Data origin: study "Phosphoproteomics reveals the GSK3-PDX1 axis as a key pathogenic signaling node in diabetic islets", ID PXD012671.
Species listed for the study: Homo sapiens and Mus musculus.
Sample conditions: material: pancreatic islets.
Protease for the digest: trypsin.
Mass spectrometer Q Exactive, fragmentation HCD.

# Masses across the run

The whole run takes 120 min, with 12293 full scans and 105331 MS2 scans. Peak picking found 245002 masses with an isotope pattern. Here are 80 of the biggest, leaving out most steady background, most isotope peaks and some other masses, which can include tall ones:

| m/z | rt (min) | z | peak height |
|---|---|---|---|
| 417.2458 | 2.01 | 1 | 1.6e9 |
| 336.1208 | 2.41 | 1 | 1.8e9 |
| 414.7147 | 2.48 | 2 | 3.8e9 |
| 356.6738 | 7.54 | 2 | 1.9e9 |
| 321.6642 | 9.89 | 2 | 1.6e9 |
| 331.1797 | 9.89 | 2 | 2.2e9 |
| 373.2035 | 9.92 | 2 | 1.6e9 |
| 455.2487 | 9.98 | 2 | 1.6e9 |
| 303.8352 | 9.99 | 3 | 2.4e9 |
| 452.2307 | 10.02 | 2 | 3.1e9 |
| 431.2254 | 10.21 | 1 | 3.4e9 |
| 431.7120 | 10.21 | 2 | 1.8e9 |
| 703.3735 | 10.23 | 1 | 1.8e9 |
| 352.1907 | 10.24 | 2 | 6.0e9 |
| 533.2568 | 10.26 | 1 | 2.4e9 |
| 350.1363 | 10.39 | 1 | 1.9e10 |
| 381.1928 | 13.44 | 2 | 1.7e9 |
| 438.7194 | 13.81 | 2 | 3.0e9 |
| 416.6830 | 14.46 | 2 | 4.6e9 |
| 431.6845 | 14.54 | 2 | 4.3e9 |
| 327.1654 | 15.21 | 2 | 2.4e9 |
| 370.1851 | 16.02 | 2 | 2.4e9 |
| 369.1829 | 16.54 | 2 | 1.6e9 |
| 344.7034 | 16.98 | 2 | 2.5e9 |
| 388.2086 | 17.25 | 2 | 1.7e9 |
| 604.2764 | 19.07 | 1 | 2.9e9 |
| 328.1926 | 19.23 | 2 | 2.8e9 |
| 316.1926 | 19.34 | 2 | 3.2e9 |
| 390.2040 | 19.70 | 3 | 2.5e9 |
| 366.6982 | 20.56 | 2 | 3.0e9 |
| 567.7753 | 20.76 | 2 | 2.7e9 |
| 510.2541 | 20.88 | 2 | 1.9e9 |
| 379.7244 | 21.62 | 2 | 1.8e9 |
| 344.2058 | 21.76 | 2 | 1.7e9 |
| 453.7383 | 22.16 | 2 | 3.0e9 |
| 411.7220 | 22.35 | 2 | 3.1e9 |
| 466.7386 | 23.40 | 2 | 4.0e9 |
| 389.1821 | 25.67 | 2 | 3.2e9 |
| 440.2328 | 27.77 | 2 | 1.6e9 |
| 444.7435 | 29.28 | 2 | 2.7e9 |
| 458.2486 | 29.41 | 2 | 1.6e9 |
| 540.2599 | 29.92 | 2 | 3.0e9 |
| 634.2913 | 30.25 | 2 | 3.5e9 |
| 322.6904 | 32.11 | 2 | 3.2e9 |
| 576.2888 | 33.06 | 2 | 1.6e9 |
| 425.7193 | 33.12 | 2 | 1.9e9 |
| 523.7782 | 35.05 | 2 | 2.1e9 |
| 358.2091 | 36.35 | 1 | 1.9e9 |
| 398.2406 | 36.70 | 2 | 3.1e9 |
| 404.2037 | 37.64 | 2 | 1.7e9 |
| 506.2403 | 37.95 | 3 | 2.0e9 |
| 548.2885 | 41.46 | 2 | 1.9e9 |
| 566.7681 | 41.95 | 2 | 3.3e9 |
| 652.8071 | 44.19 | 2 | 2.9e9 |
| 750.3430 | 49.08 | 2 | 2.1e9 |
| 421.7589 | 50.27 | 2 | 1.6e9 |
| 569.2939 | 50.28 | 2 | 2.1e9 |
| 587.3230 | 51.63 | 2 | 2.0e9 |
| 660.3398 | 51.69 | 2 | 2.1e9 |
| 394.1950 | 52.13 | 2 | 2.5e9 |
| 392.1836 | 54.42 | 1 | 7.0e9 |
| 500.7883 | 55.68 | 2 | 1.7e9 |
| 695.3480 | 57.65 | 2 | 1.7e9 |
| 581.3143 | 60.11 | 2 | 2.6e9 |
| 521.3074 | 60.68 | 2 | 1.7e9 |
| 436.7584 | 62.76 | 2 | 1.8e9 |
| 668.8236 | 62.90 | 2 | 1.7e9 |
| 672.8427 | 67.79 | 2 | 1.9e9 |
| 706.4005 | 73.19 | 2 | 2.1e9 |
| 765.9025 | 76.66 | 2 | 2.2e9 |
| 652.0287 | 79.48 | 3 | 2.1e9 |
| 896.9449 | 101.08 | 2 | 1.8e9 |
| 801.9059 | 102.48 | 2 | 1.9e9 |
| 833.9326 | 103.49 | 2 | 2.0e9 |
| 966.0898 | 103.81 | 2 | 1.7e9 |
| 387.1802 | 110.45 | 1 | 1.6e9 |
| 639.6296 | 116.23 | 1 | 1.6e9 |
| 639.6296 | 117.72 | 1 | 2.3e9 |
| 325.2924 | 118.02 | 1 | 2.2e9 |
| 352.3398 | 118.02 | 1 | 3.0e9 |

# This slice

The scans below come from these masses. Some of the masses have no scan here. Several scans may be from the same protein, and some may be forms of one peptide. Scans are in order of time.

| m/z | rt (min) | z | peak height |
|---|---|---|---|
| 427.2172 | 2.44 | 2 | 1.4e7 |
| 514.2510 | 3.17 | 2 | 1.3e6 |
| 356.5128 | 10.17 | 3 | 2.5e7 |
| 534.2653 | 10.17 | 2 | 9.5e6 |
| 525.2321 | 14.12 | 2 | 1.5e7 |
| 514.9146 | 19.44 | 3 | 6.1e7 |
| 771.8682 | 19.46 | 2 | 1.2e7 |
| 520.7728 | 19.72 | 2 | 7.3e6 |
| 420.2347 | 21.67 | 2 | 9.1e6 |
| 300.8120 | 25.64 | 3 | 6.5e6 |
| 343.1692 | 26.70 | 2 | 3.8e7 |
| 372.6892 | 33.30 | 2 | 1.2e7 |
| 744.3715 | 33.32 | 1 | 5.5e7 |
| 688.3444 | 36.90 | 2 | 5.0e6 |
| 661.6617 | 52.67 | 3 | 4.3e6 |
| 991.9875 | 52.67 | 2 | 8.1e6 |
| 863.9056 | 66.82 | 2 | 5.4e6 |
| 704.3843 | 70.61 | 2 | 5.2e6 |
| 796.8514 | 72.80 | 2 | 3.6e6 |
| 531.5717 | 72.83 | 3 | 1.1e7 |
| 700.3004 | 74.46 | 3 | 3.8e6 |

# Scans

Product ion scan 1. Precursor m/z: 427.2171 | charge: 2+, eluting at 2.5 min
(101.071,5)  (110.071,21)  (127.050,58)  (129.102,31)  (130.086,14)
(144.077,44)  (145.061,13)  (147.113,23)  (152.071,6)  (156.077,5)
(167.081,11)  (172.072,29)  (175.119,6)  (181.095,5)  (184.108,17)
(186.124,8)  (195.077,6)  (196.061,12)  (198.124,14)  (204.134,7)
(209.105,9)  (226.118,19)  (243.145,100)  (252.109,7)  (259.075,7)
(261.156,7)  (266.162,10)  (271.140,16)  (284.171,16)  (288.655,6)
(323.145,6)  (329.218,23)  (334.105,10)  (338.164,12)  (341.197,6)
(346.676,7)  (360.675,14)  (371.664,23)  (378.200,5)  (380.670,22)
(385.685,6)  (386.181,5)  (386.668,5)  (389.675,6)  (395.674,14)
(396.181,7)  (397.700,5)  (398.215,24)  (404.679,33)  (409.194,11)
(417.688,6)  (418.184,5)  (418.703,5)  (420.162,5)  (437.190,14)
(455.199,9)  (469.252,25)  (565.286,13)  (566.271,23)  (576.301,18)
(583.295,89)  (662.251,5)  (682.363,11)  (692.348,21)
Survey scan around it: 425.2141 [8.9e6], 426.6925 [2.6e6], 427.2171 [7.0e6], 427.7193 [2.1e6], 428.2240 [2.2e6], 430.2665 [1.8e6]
What each peak is: 147.11 is y1, 284.17 is y2, 341.20 is y3, 398.22 is y4, 469.25 is y5, 583.30 is y6, 682.36 is y7, 172.07 is b1, 271.14 is b2, 129.10 is y1-H2O, 130.09 is y1-NH3, 266.16 is y2-H2O, 566.27 is y6-NH3, 144.08 is a1, 243.15 is a2, 418.70 is prec-NH3^2+, 252.11 is internal-GGH, 323.15 is internal-AGGH, 110.07 is imm H
Best hit: [Carbamidomethyl]-NVNAGGHK 90%
From: Non-selective voltage-gated ion channel VDAC1 (VDAC1, P21796)

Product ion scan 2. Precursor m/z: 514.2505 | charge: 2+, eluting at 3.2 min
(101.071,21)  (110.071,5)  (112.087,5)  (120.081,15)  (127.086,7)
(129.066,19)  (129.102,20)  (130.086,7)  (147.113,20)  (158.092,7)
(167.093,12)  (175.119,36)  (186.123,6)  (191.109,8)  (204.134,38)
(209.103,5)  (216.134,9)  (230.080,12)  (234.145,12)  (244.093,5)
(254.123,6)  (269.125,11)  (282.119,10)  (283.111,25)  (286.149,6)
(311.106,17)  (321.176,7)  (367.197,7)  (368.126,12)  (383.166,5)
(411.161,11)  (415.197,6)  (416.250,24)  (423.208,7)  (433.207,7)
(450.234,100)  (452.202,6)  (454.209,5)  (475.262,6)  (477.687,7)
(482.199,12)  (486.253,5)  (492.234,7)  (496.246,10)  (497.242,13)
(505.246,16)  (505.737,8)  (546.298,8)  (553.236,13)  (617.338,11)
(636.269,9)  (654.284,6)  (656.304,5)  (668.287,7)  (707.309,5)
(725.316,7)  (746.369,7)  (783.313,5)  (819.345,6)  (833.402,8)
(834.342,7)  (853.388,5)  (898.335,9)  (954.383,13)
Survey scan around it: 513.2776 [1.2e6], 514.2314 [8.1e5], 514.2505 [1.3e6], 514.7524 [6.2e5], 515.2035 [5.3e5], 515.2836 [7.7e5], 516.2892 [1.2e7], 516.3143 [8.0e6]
What each peak is: 175.12 is y1, 475.26 is y4, 546.30 is y5, 617.34 is y6, 746.37 is y7, 833.40 is y8, 282.12 is b2, 411.16 is b3, 482.20 is b4, 553.24 is b5, 654.28 is b6, 725.32 is b7, 853.39 is b8, 158.09 is y1-NH3, 286.15 is y2-NH3, 636.27 is b6-H2O, 707.31 is b7-H2O, 167.09 is a1, 254.12 is a2, 383.17 is a3, 505.25 is prec-H2O^2+, 505.74 is prec-NH3^2+, 101.07 is imm Q, 110.07 is imm H, 112.09 is imm R-NH3
Best hit: [Carbamidomethyl]-HSEAATAQR 55%; alternatively H[Carbamidomethyl]SEAATAQR 35%
The fragments leave the site open.
From: Heterogeneous nuclear ribonucleoprotein D0 (HNRNPD, Q14103)

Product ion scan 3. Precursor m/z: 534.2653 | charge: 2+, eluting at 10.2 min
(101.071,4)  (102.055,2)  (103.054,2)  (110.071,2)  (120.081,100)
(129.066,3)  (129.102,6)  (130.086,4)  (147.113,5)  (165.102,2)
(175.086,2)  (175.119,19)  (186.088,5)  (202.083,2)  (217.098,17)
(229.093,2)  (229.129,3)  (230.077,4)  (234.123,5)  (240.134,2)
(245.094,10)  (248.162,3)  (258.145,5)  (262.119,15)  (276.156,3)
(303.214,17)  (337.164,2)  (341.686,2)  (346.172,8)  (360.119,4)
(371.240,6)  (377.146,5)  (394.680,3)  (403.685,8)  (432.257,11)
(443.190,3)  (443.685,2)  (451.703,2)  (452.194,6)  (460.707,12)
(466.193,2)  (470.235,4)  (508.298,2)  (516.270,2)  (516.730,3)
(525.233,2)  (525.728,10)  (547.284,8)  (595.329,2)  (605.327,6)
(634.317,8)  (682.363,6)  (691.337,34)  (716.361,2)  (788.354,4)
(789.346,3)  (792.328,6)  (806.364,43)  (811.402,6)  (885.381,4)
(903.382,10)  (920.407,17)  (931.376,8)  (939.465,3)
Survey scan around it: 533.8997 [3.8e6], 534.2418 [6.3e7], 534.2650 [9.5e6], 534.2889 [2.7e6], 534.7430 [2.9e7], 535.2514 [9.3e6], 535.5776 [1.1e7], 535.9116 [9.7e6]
What each peak is: 175.12 is y1, 371.24 is y3, 508.30 is y4, 595.33 is y5, 682.36 is y6, 341.69 is y6^2+, 811.40 is y7, 939.47 is y9, 470.24 is y9^2+, 129.07 is b2, 186.09 is b3, 101.07 is a2, 102.06 is imm E, 110.07 is imm H
Best hit: GAGAESSHPVR 90%
From: Cation-independent mannose-6-phosphate receptor (IGF2R, P11717)

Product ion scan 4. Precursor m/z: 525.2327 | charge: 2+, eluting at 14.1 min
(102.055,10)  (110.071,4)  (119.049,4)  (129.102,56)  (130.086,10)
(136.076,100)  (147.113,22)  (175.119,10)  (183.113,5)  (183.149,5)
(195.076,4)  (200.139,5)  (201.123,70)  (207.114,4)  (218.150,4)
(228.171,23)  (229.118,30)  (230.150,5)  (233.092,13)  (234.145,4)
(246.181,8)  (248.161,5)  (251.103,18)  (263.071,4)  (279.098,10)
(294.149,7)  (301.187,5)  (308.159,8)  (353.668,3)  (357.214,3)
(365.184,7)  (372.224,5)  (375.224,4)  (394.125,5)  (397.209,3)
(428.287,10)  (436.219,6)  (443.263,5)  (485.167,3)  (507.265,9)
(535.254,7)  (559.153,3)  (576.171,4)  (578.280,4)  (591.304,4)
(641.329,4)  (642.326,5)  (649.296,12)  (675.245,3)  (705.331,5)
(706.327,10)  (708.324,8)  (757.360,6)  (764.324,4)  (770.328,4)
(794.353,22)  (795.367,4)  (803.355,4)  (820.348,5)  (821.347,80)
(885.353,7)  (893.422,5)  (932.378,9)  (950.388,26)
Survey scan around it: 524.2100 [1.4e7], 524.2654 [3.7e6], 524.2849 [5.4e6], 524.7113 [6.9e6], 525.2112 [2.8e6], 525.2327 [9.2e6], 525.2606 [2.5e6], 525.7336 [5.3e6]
What each peak is: 147.11 is y1, 246.18 is y2, 375.22 is y3, 535.25 is y4, 649.30 is y5, 764.32 is y6, 821.35 is y7, 950.39 is y8, 229.12 is b2, 675.25 is b6, 129.10 is y1-H2O, 130.09 is y1-NH3, 228.17 is y2-H2O, 357.21 is y3-H2O, 932.38 is y8-H2O, 201.12 is a2, 102.06 is imm E
Best hit: VEGDNC[Carbamidomethyl]EVK 99%
From: Cation-independent mannose-6-phosphate receptor (IGF2R, P11717)

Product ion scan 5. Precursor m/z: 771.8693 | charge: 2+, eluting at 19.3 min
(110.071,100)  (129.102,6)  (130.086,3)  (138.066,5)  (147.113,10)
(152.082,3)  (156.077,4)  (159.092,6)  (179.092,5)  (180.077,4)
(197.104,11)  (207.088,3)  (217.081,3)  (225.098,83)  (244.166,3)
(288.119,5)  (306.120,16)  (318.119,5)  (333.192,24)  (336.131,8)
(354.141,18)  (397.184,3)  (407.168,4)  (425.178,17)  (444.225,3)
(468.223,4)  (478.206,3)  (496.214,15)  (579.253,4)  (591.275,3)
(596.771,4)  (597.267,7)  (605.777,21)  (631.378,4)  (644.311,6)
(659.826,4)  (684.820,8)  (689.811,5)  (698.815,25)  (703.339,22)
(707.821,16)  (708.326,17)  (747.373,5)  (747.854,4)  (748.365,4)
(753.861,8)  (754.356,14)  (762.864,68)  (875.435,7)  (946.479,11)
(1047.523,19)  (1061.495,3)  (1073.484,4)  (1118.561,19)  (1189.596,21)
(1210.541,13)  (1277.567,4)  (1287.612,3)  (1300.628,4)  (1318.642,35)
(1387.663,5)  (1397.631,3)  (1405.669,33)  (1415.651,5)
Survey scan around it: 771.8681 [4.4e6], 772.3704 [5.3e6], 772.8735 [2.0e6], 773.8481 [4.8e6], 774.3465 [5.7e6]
What each peak is: 147.11 is y1, 333.19 is y2, 591.28 is y4, 747.37 is y5, 875.44 is y6, 946.48 is y7, 1047.52 is y8, 1118.56 is y9, 1189.60 is y10, 1318.64 is y11, 659.83 is y11^2+, 1405.67 is y12, 703.34 is y12^2+, 225.10 is b2, 354.14 is b3, 425.18 is b4, 496.21 is b5, 597.27 is b6, 1210.54 is b11, 605.78 is b11^2+, 698.82 is b12^2+, 129.10 is y1-H2O, 130.09 is y1-NH3, 444.23 is y3-H2O, 1300.63 is y11-H2O, 1387.66 is y12-H2O, 207.09 is b2-H2O, 336.13 is b3-H2O, 407.17 is b4-H2O, 478.21 is b5-H2O, 579.25 is b6-H2O, 468.22 is b9-NH3^2+, 596.77 is b11-H2O^2+, 689.81 is b12-H2O^2+, 197.10 is a2, 397.18 is a4, 762.86 is prec-H2O^2+, 217.08 is internal-SE, 288.12 is internal-SEA, 110.07 is imm H, 159.09 is imm W
Best hit: HSEAATAQREEWK 99%
From: Heterogeneous nuclear ribonucleoprotein D0 (HNRNPD, Q14103)

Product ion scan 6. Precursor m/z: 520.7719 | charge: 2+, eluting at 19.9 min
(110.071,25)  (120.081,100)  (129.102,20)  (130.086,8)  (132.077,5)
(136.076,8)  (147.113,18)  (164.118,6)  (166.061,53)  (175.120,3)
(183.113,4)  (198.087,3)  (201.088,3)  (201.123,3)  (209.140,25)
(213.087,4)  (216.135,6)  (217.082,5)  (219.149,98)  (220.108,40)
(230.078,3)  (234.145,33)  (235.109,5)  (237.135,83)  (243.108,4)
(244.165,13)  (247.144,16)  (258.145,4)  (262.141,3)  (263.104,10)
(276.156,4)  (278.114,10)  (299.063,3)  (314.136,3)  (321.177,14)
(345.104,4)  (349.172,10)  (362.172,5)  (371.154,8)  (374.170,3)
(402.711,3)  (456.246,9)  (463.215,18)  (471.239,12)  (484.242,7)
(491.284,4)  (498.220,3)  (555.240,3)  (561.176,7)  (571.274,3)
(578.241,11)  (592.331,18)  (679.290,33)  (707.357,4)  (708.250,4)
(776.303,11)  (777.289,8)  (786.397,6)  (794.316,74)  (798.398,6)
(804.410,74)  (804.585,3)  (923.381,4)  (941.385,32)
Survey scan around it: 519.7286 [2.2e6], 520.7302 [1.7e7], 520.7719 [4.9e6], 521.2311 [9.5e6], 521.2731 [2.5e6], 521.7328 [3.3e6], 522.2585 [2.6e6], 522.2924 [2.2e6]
What each peak is: 147.11 is y1, 234.15 is y2, 349.17 is y3, 804.41 is y7, 402.71 is y7^2+, 237.14 is b2, 129.10 is y1-H2O, 130.09 is y1-NH3, 216.14 is y2-H2O, 786.40 is y7-H2O, 209.14 is a2, 456.25 is internal-TEPK, 110.07 is imm H
Best hit: HVTEPKDSK 90%
From: A kinase (PRKA) anchor protein 14 (Akap14, Q3V0I7, Mus musculus)

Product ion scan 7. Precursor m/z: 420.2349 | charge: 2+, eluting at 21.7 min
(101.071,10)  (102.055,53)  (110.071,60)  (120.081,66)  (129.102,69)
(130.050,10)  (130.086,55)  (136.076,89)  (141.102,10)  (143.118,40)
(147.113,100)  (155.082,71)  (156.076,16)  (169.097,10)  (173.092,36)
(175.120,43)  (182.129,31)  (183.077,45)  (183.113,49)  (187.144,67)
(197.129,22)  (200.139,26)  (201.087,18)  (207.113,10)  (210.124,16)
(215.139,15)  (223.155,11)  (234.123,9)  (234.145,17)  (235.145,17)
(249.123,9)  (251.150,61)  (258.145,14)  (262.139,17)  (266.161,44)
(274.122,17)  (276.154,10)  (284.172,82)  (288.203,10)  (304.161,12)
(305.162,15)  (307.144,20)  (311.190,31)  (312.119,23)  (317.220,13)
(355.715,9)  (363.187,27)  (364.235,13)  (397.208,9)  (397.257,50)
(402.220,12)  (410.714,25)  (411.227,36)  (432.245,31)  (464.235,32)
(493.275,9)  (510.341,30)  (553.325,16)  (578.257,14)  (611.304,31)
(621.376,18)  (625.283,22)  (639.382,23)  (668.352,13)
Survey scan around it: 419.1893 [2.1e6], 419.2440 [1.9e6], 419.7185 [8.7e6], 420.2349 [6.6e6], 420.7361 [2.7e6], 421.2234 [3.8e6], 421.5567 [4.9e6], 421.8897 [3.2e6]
What each peak is: 147.11 is y1, 284.17 is y2, 397.26 is y3, 510.34 is y4, 639.38 is y5, 355.72 is y6^2+, 201.09 is b2, 129.10 is y1-H2O, 130.09 is y1-NH3, 266.16 is y2-H2O, 621.38 is y5-H2O, 311.19 is y5-H2O^2+, 183.08 is b2-H2O, 312.12 is b3-H2O, 102.06 is a1, 173.09 is a2, 411.23 is prec-H2O^2+, 364.24 is internal-ILH, 493.28 is internal-EILH, 110.07 is imm H
Best hit: EAEILHK 99%
From: Receptor-interacting serine/threonine-protein kinase 2 (RIPK2, O43353)

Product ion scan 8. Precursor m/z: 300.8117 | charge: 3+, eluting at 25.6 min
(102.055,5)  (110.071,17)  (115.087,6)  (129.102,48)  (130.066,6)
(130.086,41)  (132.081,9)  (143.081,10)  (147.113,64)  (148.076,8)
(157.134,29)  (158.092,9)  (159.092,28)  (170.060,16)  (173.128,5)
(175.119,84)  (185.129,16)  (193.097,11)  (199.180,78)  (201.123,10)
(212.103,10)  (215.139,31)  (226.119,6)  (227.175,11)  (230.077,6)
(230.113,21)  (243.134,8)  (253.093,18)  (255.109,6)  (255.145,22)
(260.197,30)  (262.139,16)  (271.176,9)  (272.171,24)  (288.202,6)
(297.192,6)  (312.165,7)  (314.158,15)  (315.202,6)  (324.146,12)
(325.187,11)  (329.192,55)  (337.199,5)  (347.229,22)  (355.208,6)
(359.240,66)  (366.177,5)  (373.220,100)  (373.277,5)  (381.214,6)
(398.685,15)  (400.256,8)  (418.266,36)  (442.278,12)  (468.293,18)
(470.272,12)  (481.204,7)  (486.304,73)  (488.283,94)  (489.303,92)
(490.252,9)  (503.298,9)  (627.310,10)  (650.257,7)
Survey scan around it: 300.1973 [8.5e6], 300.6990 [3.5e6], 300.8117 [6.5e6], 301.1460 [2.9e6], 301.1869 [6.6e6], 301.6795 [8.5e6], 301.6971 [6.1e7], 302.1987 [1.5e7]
What each peak is: 147.11 is y1, 262.14 is y2, 490.25 is y4, 627.31 is y5, 314.16 is y5^2+, 129.10 is y1-H2O, 130.09 is y1-NH3, 398.69 is y6-NH3^2+, 110.07 is imm H, 159.09 is imm W
Best hit: SWHDIDK 90%
From: Protein transport protein Sec23A (SEC23A, Q15436)

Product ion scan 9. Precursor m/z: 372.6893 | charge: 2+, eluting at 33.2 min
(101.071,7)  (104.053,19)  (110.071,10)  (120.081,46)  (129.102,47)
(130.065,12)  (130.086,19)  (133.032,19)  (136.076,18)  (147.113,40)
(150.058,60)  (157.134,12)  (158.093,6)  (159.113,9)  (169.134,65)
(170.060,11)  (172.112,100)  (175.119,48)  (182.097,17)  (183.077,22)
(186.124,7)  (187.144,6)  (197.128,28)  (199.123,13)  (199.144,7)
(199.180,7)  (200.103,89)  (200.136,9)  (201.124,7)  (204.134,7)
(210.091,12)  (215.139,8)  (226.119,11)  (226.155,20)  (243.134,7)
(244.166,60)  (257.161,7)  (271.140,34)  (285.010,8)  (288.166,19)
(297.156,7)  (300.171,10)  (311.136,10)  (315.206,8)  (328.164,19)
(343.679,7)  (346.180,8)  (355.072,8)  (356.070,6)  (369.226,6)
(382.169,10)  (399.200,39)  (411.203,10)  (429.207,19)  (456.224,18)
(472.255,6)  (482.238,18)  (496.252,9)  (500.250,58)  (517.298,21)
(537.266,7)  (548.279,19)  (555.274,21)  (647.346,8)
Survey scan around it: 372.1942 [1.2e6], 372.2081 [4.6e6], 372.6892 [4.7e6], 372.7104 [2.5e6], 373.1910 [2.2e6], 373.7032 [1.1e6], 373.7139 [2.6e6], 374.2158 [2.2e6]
What each peak is: 150.06 is y1, 346.18 is y3, 200.10 is b2, 271.14 is b3, 399.20 is b4, 496.25 is b5, 183.08 is b2-NH3, 382.17 is b4-NH3, 297.16 is internal-AQP, 328.16 is internal-QAQ, 101.07 is imm Q, 104.05 is imm M
Best hit: AQAQPVM 90%
From: ATP synthase peripheral stalk subunit b, mitochondrial (ATP5PB, P24539)

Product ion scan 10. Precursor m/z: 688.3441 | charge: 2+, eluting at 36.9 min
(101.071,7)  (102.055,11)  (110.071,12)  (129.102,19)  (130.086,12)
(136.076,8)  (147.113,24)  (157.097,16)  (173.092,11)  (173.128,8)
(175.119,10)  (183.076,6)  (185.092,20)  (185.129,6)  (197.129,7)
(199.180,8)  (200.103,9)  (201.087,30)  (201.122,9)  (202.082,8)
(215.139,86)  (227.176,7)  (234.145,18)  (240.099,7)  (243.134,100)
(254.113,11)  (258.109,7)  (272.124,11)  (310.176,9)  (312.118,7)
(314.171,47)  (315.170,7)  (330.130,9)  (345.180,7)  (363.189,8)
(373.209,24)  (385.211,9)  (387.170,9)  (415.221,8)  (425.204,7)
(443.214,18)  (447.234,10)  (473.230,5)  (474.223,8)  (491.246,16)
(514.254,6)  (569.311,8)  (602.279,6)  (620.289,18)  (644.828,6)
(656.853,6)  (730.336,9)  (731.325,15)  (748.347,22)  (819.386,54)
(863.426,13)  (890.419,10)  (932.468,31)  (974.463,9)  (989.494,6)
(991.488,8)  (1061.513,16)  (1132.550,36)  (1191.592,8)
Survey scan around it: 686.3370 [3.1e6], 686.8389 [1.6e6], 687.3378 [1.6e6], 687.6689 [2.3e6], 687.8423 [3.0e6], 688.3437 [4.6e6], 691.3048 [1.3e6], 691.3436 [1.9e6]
What each peak is: 147.11 is y1, 310.18 is y2, 447.23 is y3, 863.43 is y7, 991.49 is y8, 1191.59 is y10, 644.83 is y11^2+, 185.09 is b2, 272.12 is b3, 385.21 is b4, 129.10 is y1-H2O, 130.09 is y1-NH3, 974.46 is y8-NH3, 254.11 is b3-H2O, 157.10 is a2, 101.07 is imm Q, 102.06 is imm E, 110.07 is imm H, 136.08 is imm Y
Best hit: SPSLQSETVHYK 98%
From: E3 ubiquitin-protein ligase MGRN1 (MGRN1, O60291)
Looks chimeric with: LEAELAQEQESK, 2+, precursor 687.84. Ions: 234.15 is y2, 243.13 is b2, 314.17 is b3, 363.19 is y3, 443.21 is b4, 491.25 is y4, 620.29 is y5, 748.35 is y6, 819.39 is y7, 932.47 is y8, 1061.51 is y9, 1132.55 is y10

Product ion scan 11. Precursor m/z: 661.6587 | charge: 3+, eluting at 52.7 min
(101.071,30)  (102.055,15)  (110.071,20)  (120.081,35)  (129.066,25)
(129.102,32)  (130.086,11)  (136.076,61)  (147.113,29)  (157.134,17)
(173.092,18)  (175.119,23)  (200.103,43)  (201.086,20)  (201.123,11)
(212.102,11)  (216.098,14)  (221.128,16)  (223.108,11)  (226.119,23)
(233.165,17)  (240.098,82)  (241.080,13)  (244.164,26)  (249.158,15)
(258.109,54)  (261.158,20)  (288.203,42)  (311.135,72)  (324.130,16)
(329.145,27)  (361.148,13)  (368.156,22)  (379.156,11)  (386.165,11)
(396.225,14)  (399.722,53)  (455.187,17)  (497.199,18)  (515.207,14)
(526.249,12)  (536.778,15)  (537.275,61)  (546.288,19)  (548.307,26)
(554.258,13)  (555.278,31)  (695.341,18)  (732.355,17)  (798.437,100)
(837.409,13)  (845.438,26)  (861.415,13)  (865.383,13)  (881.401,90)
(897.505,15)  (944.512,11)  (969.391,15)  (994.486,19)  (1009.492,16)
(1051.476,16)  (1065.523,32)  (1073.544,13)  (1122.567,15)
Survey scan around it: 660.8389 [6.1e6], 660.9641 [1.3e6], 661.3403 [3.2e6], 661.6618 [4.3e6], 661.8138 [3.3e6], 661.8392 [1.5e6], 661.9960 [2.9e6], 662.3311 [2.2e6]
What each peak is: 147.11 is y1, 244.16 is y2, 798.44 is y7, 399.72 is y7^2+, 897.51 is y8, 258.11 is b2, 386.17 is b3, 515.21 is b4, 129.10 is y1-H2O, 130.09 is y1-NH3, 240.10 is b2-H2O, 241.08 is b2-NH3, 368.16 is b3-H2O, 497.20 is b4-H2O, 969.39 is b10-H2O, 102.06 is a1, 329.15 is internal-PSSG, 555.28 is internal-PTVQE, 101.07 is imm Q
Best hit: EQQEPSSGGSVVPTVQEPK 90%
From: Protein disulfide-isomerase TMX3 (TMX3, Q96JJ7)

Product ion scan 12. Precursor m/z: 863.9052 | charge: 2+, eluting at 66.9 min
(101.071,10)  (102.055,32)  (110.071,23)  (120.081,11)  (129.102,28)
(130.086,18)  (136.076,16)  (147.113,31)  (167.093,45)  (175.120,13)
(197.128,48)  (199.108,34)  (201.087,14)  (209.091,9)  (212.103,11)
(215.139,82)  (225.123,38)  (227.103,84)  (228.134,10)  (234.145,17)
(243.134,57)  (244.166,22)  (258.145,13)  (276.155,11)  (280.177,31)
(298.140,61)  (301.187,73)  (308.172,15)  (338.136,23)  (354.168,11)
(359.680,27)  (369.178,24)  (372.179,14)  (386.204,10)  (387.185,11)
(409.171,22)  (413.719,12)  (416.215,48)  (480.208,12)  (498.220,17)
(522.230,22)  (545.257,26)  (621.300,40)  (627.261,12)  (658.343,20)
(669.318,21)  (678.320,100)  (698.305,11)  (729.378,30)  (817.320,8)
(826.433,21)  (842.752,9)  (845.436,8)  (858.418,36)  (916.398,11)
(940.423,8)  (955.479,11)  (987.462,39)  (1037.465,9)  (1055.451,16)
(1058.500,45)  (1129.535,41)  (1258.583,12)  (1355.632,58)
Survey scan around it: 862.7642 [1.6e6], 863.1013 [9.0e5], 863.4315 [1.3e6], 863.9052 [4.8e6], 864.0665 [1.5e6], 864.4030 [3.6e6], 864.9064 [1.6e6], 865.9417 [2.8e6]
What each peak is: 147.11 is y1, 244.17 is y2, 301.19 is y3, 416.22 is y4, 545.26 is y5, 658.34 is y6, 729.38 is y7, 858.42 is y8, 987.46 is y9, 1058.50 is y10, 1129.54 is y11, 1258.58 is y12, 1355.63 is y13, 678.32 is y13^2+, 243.13 is b2, 372.18 is b3, 129.10 is y1-H2O, 130.09 is y1-NH3, 225.12 is b2-H2O, 354.17 is b3-H2O, 102.06 is a1, 215.14 is a2, 199.11 is internal-EP-CO, 201.09 is internal-EA, 209.09 is internal-EP-H2O, 227.10 is internal-EP, 298.14 is internal-PEA, 369.18 is internal-PEAA, 498.22 is internal-PEAAE, 627.26 is internal-PEAAEE
Best hit: ELEPEAAEEALEN[Deamidated]GPK 99%
From: Golgi resident protein GCP60 (ACBD3, Q9H3P7)

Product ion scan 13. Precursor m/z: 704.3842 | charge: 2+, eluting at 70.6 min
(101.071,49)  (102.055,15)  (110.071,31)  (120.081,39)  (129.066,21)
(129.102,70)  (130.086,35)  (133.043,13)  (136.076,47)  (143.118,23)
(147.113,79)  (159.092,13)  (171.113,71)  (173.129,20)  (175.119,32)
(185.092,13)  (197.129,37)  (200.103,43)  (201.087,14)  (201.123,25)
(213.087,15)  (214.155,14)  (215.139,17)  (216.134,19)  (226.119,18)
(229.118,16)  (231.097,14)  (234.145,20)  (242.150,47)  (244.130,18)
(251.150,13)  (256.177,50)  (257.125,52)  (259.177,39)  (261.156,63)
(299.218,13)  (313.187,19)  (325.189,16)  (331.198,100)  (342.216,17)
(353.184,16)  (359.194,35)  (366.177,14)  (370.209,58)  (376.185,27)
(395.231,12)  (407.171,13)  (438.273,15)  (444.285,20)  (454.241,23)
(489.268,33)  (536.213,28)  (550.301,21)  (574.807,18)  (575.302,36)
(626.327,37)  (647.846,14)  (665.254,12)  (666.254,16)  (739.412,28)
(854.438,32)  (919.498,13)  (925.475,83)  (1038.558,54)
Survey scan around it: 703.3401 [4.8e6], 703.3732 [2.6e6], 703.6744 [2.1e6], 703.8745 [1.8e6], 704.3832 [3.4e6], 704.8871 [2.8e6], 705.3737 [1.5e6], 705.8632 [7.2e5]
What each peak is: 147.11 is y1, 261.16 is y2, 376.19 is y3, 489.27 is y4, 626.33 is y5, 739.41 is y6, 854.44 is y7, 925.48 is y8, 1038.56 is y9, 647.85 is y12^2+, 171.11 is b2, 242.15 is b3, 370.21 is b4, 919.50 is b9, 129.10 is y1-H2O, 130.09 is y1-NH3, 244.13 is y2-NH3, 574.81 is y10-H2O^2+, 575.30 is y10-NH3^2+, 353.18 is b4-NH3, 143.12 is a2, 214.16 is a3, 342.22 is a4, 129.07 is internal-GA, 200.10 is internal-AQ, 201.12 is internal-DL-CO, 229.12 is internal-DL, 251.15 is internal-LH, 257.13 is internal-GAQ, 313.19 is internal-AQL, 366.18 is internal-DLH, 101.07 is imm Q, 110.07 is imm H
Best hit: LGAQLADLHLDNK 99%
From: Ketosamine-3-kinase (FN3KRP, Q9HA64)

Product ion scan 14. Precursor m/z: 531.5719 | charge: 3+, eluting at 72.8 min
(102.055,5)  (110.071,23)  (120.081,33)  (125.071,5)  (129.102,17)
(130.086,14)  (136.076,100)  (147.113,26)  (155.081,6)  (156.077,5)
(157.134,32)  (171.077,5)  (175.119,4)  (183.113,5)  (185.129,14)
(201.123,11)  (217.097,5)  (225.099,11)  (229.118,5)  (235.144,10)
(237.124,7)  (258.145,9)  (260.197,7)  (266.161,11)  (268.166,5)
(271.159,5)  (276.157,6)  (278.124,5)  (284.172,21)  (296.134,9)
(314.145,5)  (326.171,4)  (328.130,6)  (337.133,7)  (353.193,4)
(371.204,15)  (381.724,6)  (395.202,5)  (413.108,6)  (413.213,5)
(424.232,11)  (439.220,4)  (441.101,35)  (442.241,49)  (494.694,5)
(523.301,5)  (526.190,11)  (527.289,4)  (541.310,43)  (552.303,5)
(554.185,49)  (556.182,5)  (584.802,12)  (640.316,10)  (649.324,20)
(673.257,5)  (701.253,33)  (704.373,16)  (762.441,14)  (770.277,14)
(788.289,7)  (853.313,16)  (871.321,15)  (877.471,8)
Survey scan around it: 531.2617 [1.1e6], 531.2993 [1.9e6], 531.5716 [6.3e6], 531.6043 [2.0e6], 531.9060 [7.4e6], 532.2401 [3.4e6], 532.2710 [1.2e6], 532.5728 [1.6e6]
What each peak is: 147.11 is y1, 284.17 is y2, 371.20 is y3, 442.24 is y4, 541.31 is y5, 271.16 is y5^2+, 704.37 is y6, 441.10 is b3, 554.19 is b4, 701.25 is b5, 788.29 is b6, 129.10 is y1-H2O, 130.09 is y1-NH3, 266.16 is y2-H2O, 353.19 is y3-H2O, 424.23 is y4-H2O, 523.30 is y5-H2O, 770.28 is b6-H2O, 871.32 is b7-H2O, 413.11 is a3, 526.19 is a4, 673.26 is a5, 225.10 is internal-SH, 258.15 is internal-VAS, 278.12 is internal-ASH-H2O, 296.13 is internal-ASH, 395.20 is internal-VASH, 110.07 is imm H, 120.08 is imm F, 136.08 is imm Y
Best hit: C[Pyro-carbamidomethyl]C[Carbamidomethyl]HLFSTYVASHK 75%
From: Golgi resident protein GCP60 (ACBD3, Q9H3P7), if the peptide is right

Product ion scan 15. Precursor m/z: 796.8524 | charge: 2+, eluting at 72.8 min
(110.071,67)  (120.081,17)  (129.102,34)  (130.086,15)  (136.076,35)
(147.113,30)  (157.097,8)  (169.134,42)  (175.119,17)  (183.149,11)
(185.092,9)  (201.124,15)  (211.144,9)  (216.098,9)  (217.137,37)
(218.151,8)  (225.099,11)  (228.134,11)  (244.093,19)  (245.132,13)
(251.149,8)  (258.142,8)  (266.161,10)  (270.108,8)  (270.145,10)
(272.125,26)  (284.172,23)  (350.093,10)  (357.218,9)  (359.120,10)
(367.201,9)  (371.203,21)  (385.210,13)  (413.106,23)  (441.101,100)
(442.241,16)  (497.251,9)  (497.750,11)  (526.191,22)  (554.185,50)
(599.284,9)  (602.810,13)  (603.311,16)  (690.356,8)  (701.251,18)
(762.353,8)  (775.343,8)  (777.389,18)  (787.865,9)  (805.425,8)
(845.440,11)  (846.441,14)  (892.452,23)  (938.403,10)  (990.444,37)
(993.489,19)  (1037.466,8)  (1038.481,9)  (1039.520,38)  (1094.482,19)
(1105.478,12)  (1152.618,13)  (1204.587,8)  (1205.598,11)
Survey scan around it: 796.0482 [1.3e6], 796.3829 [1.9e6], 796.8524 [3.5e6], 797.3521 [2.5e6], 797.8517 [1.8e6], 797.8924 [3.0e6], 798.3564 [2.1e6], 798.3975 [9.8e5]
What each peak is: 147.11 is y1, 284.17 is y2, 371.20 is y3, 442.24 is y4, 805.43 is y7, 892.45 is y8, 1039.52 is y9, 441.10 is b3, 554.19 is b4, 701.25 is b5, 129.10 is y1-H2O, 130.09 is y1-NH3, 266.16 is y2-H2O, 413.11 is a3, 526.19 is a4, 225.10 is internal-SH, 251.15 is internal-HL, 110.07 is imm H, 120.08 is imm F, 136.08 is imm Y
Best hit: C[Pyro-carbamidomethyl]C[Carbamidomethyl]HLFSTYVASHK 75%
From: Golgi resident protein GCP60 (ACBD3, Q9H3P7), if the peptide is right

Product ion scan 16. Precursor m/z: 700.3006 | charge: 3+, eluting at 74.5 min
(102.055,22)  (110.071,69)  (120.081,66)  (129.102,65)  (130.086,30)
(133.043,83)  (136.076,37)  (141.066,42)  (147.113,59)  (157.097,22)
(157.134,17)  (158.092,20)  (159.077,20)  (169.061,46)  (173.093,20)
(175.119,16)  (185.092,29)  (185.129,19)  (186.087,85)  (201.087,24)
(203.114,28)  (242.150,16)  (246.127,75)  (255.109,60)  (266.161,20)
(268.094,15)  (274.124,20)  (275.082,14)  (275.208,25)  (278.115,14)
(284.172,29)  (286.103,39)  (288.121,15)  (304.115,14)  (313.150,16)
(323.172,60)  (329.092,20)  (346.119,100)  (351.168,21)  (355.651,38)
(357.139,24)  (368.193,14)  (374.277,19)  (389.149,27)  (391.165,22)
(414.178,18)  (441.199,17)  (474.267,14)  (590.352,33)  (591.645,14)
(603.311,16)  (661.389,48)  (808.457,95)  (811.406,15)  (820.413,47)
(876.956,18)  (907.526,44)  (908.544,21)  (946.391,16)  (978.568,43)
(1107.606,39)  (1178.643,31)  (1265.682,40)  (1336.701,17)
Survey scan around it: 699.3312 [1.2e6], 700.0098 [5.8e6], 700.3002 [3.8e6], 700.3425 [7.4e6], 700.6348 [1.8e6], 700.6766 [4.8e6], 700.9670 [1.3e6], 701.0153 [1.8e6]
What each peak is: 147.11 is y1, 284.17 is y2, 185.09 is b2, 313.15 is b3, 355.65 is b6^2+, 391.17 is b7^2+, 129.10 is y1-H2O, 130.09 is y1-NH3, 266.16 is y2-H2O, 157.10 is a2, 102.06 is imm E, 110.07 is imm H, 120.08 is imm F
Best hit: PSQMEHAMETM[Oxidation]MFTFHK 40%; alternatively PSQMEHAMETMM[Oxidation]FTFHK 30%; alternatively PSQMEHAM[Oxidation]ETMMFTFHK 20%
The fragments leave the site open.
From: Protein S100-A10 (S100A10, P60903)
Looks chimeric with: ANC[Carbamidomethyl]IDSTASAEAVFASEVKK, 3+, precursor 700.01. Ions: 186.09 is b2, 275.21 is y2, 346.12 is b3, 374.28 is y3, 590.35 is y5, 661.39 is y6, 808.46 is y7, 907.53 is y8, 978.57 is y9, 1107.61 is y10, 1178.64 is y11, 1336.70 is y13

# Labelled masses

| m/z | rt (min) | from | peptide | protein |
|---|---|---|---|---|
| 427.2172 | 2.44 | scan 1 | [Carbamidomethyl]-NVNAGGHK | VDAC1 |
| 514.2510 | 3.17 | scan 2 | [Carbamidomethyl]-HSEAATAQR (site uncertain) | HNRNPD |
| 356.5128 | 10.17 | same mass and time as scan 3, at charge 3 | GAGAESSHPVR | IGF2R |
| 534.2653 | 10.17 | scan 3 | GAGAESSHPVR | IGF2R |
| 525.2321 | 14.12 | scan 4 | VEGDNC[Carbamidomethyl]EVK | IGF2R |
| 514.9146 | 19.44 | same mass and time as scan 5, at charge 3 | HSEAATAQREEWK | HNRNPD |
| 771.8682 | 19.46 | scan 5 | HSEAATAQREEWK | HNRNPD |
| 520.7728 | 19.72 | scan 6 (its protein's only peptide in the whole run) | HVTEPKDSK | Akap14 (rests on one peptide) |
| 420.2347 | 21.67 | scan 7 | EAEILHK | RIPK2 |
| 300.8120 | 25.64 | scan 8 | SWHDIDK | SEC23A |
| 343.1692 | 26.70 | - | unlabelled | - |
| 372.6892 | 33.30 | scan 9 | AQAQPVM | ATP5PB |
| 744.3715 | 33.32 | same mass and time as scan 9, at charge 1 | AQAQPVM | ATP5PB |
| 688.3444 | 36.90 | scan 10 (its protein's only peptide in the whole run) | SPSLQSETVHYK | MGRN1 (rests on one peptide) |
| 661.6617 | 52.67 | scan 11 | EQQEPSSGGSVVPTVQEPK | TMX3 |
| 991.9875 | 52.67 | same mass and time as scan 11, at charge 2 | EQQEPSSGGSVVPTVQEPK | TMX3 |
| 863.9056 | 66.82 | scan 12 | ELEPEAAEEALEN[Deamidated]GPK | ACBD3 |
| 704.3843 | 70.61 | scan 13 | LGAQLADLHLDNK | FN3KRP |
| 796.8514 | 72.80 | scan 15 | C[Pyro-carbamidomethyl]C[Carbamidomethyl]HLFSTYVASHK (uncertain) | ACBD3, if the peptide is right |
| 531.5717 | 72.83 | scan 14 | C[Pyro-carbamidomethyl]C[Carbamidomethyl]HLFSTYVASHK (uncertain) | ACBD3, if the peptide is right |
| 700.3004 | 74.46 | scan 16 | PSQMEHAMETM[Oxidation]MFTFHK (site uncertain) | S100A10 |

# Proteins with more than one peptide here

- Scans 2 and 5: 2 peptides of Heterogeneous nuclear ribonucleoprotein D0 (HNRNPD, Q14103). These scans cover residues 86-98 of its 355 residues.
- Scans 3 and 4: 2 peptides of Cation-independent mannose-6-phosphate receptor (IGF2R, P11717). These scans cover residues 1222-1230 and 2426-2436 of its 2491 residues.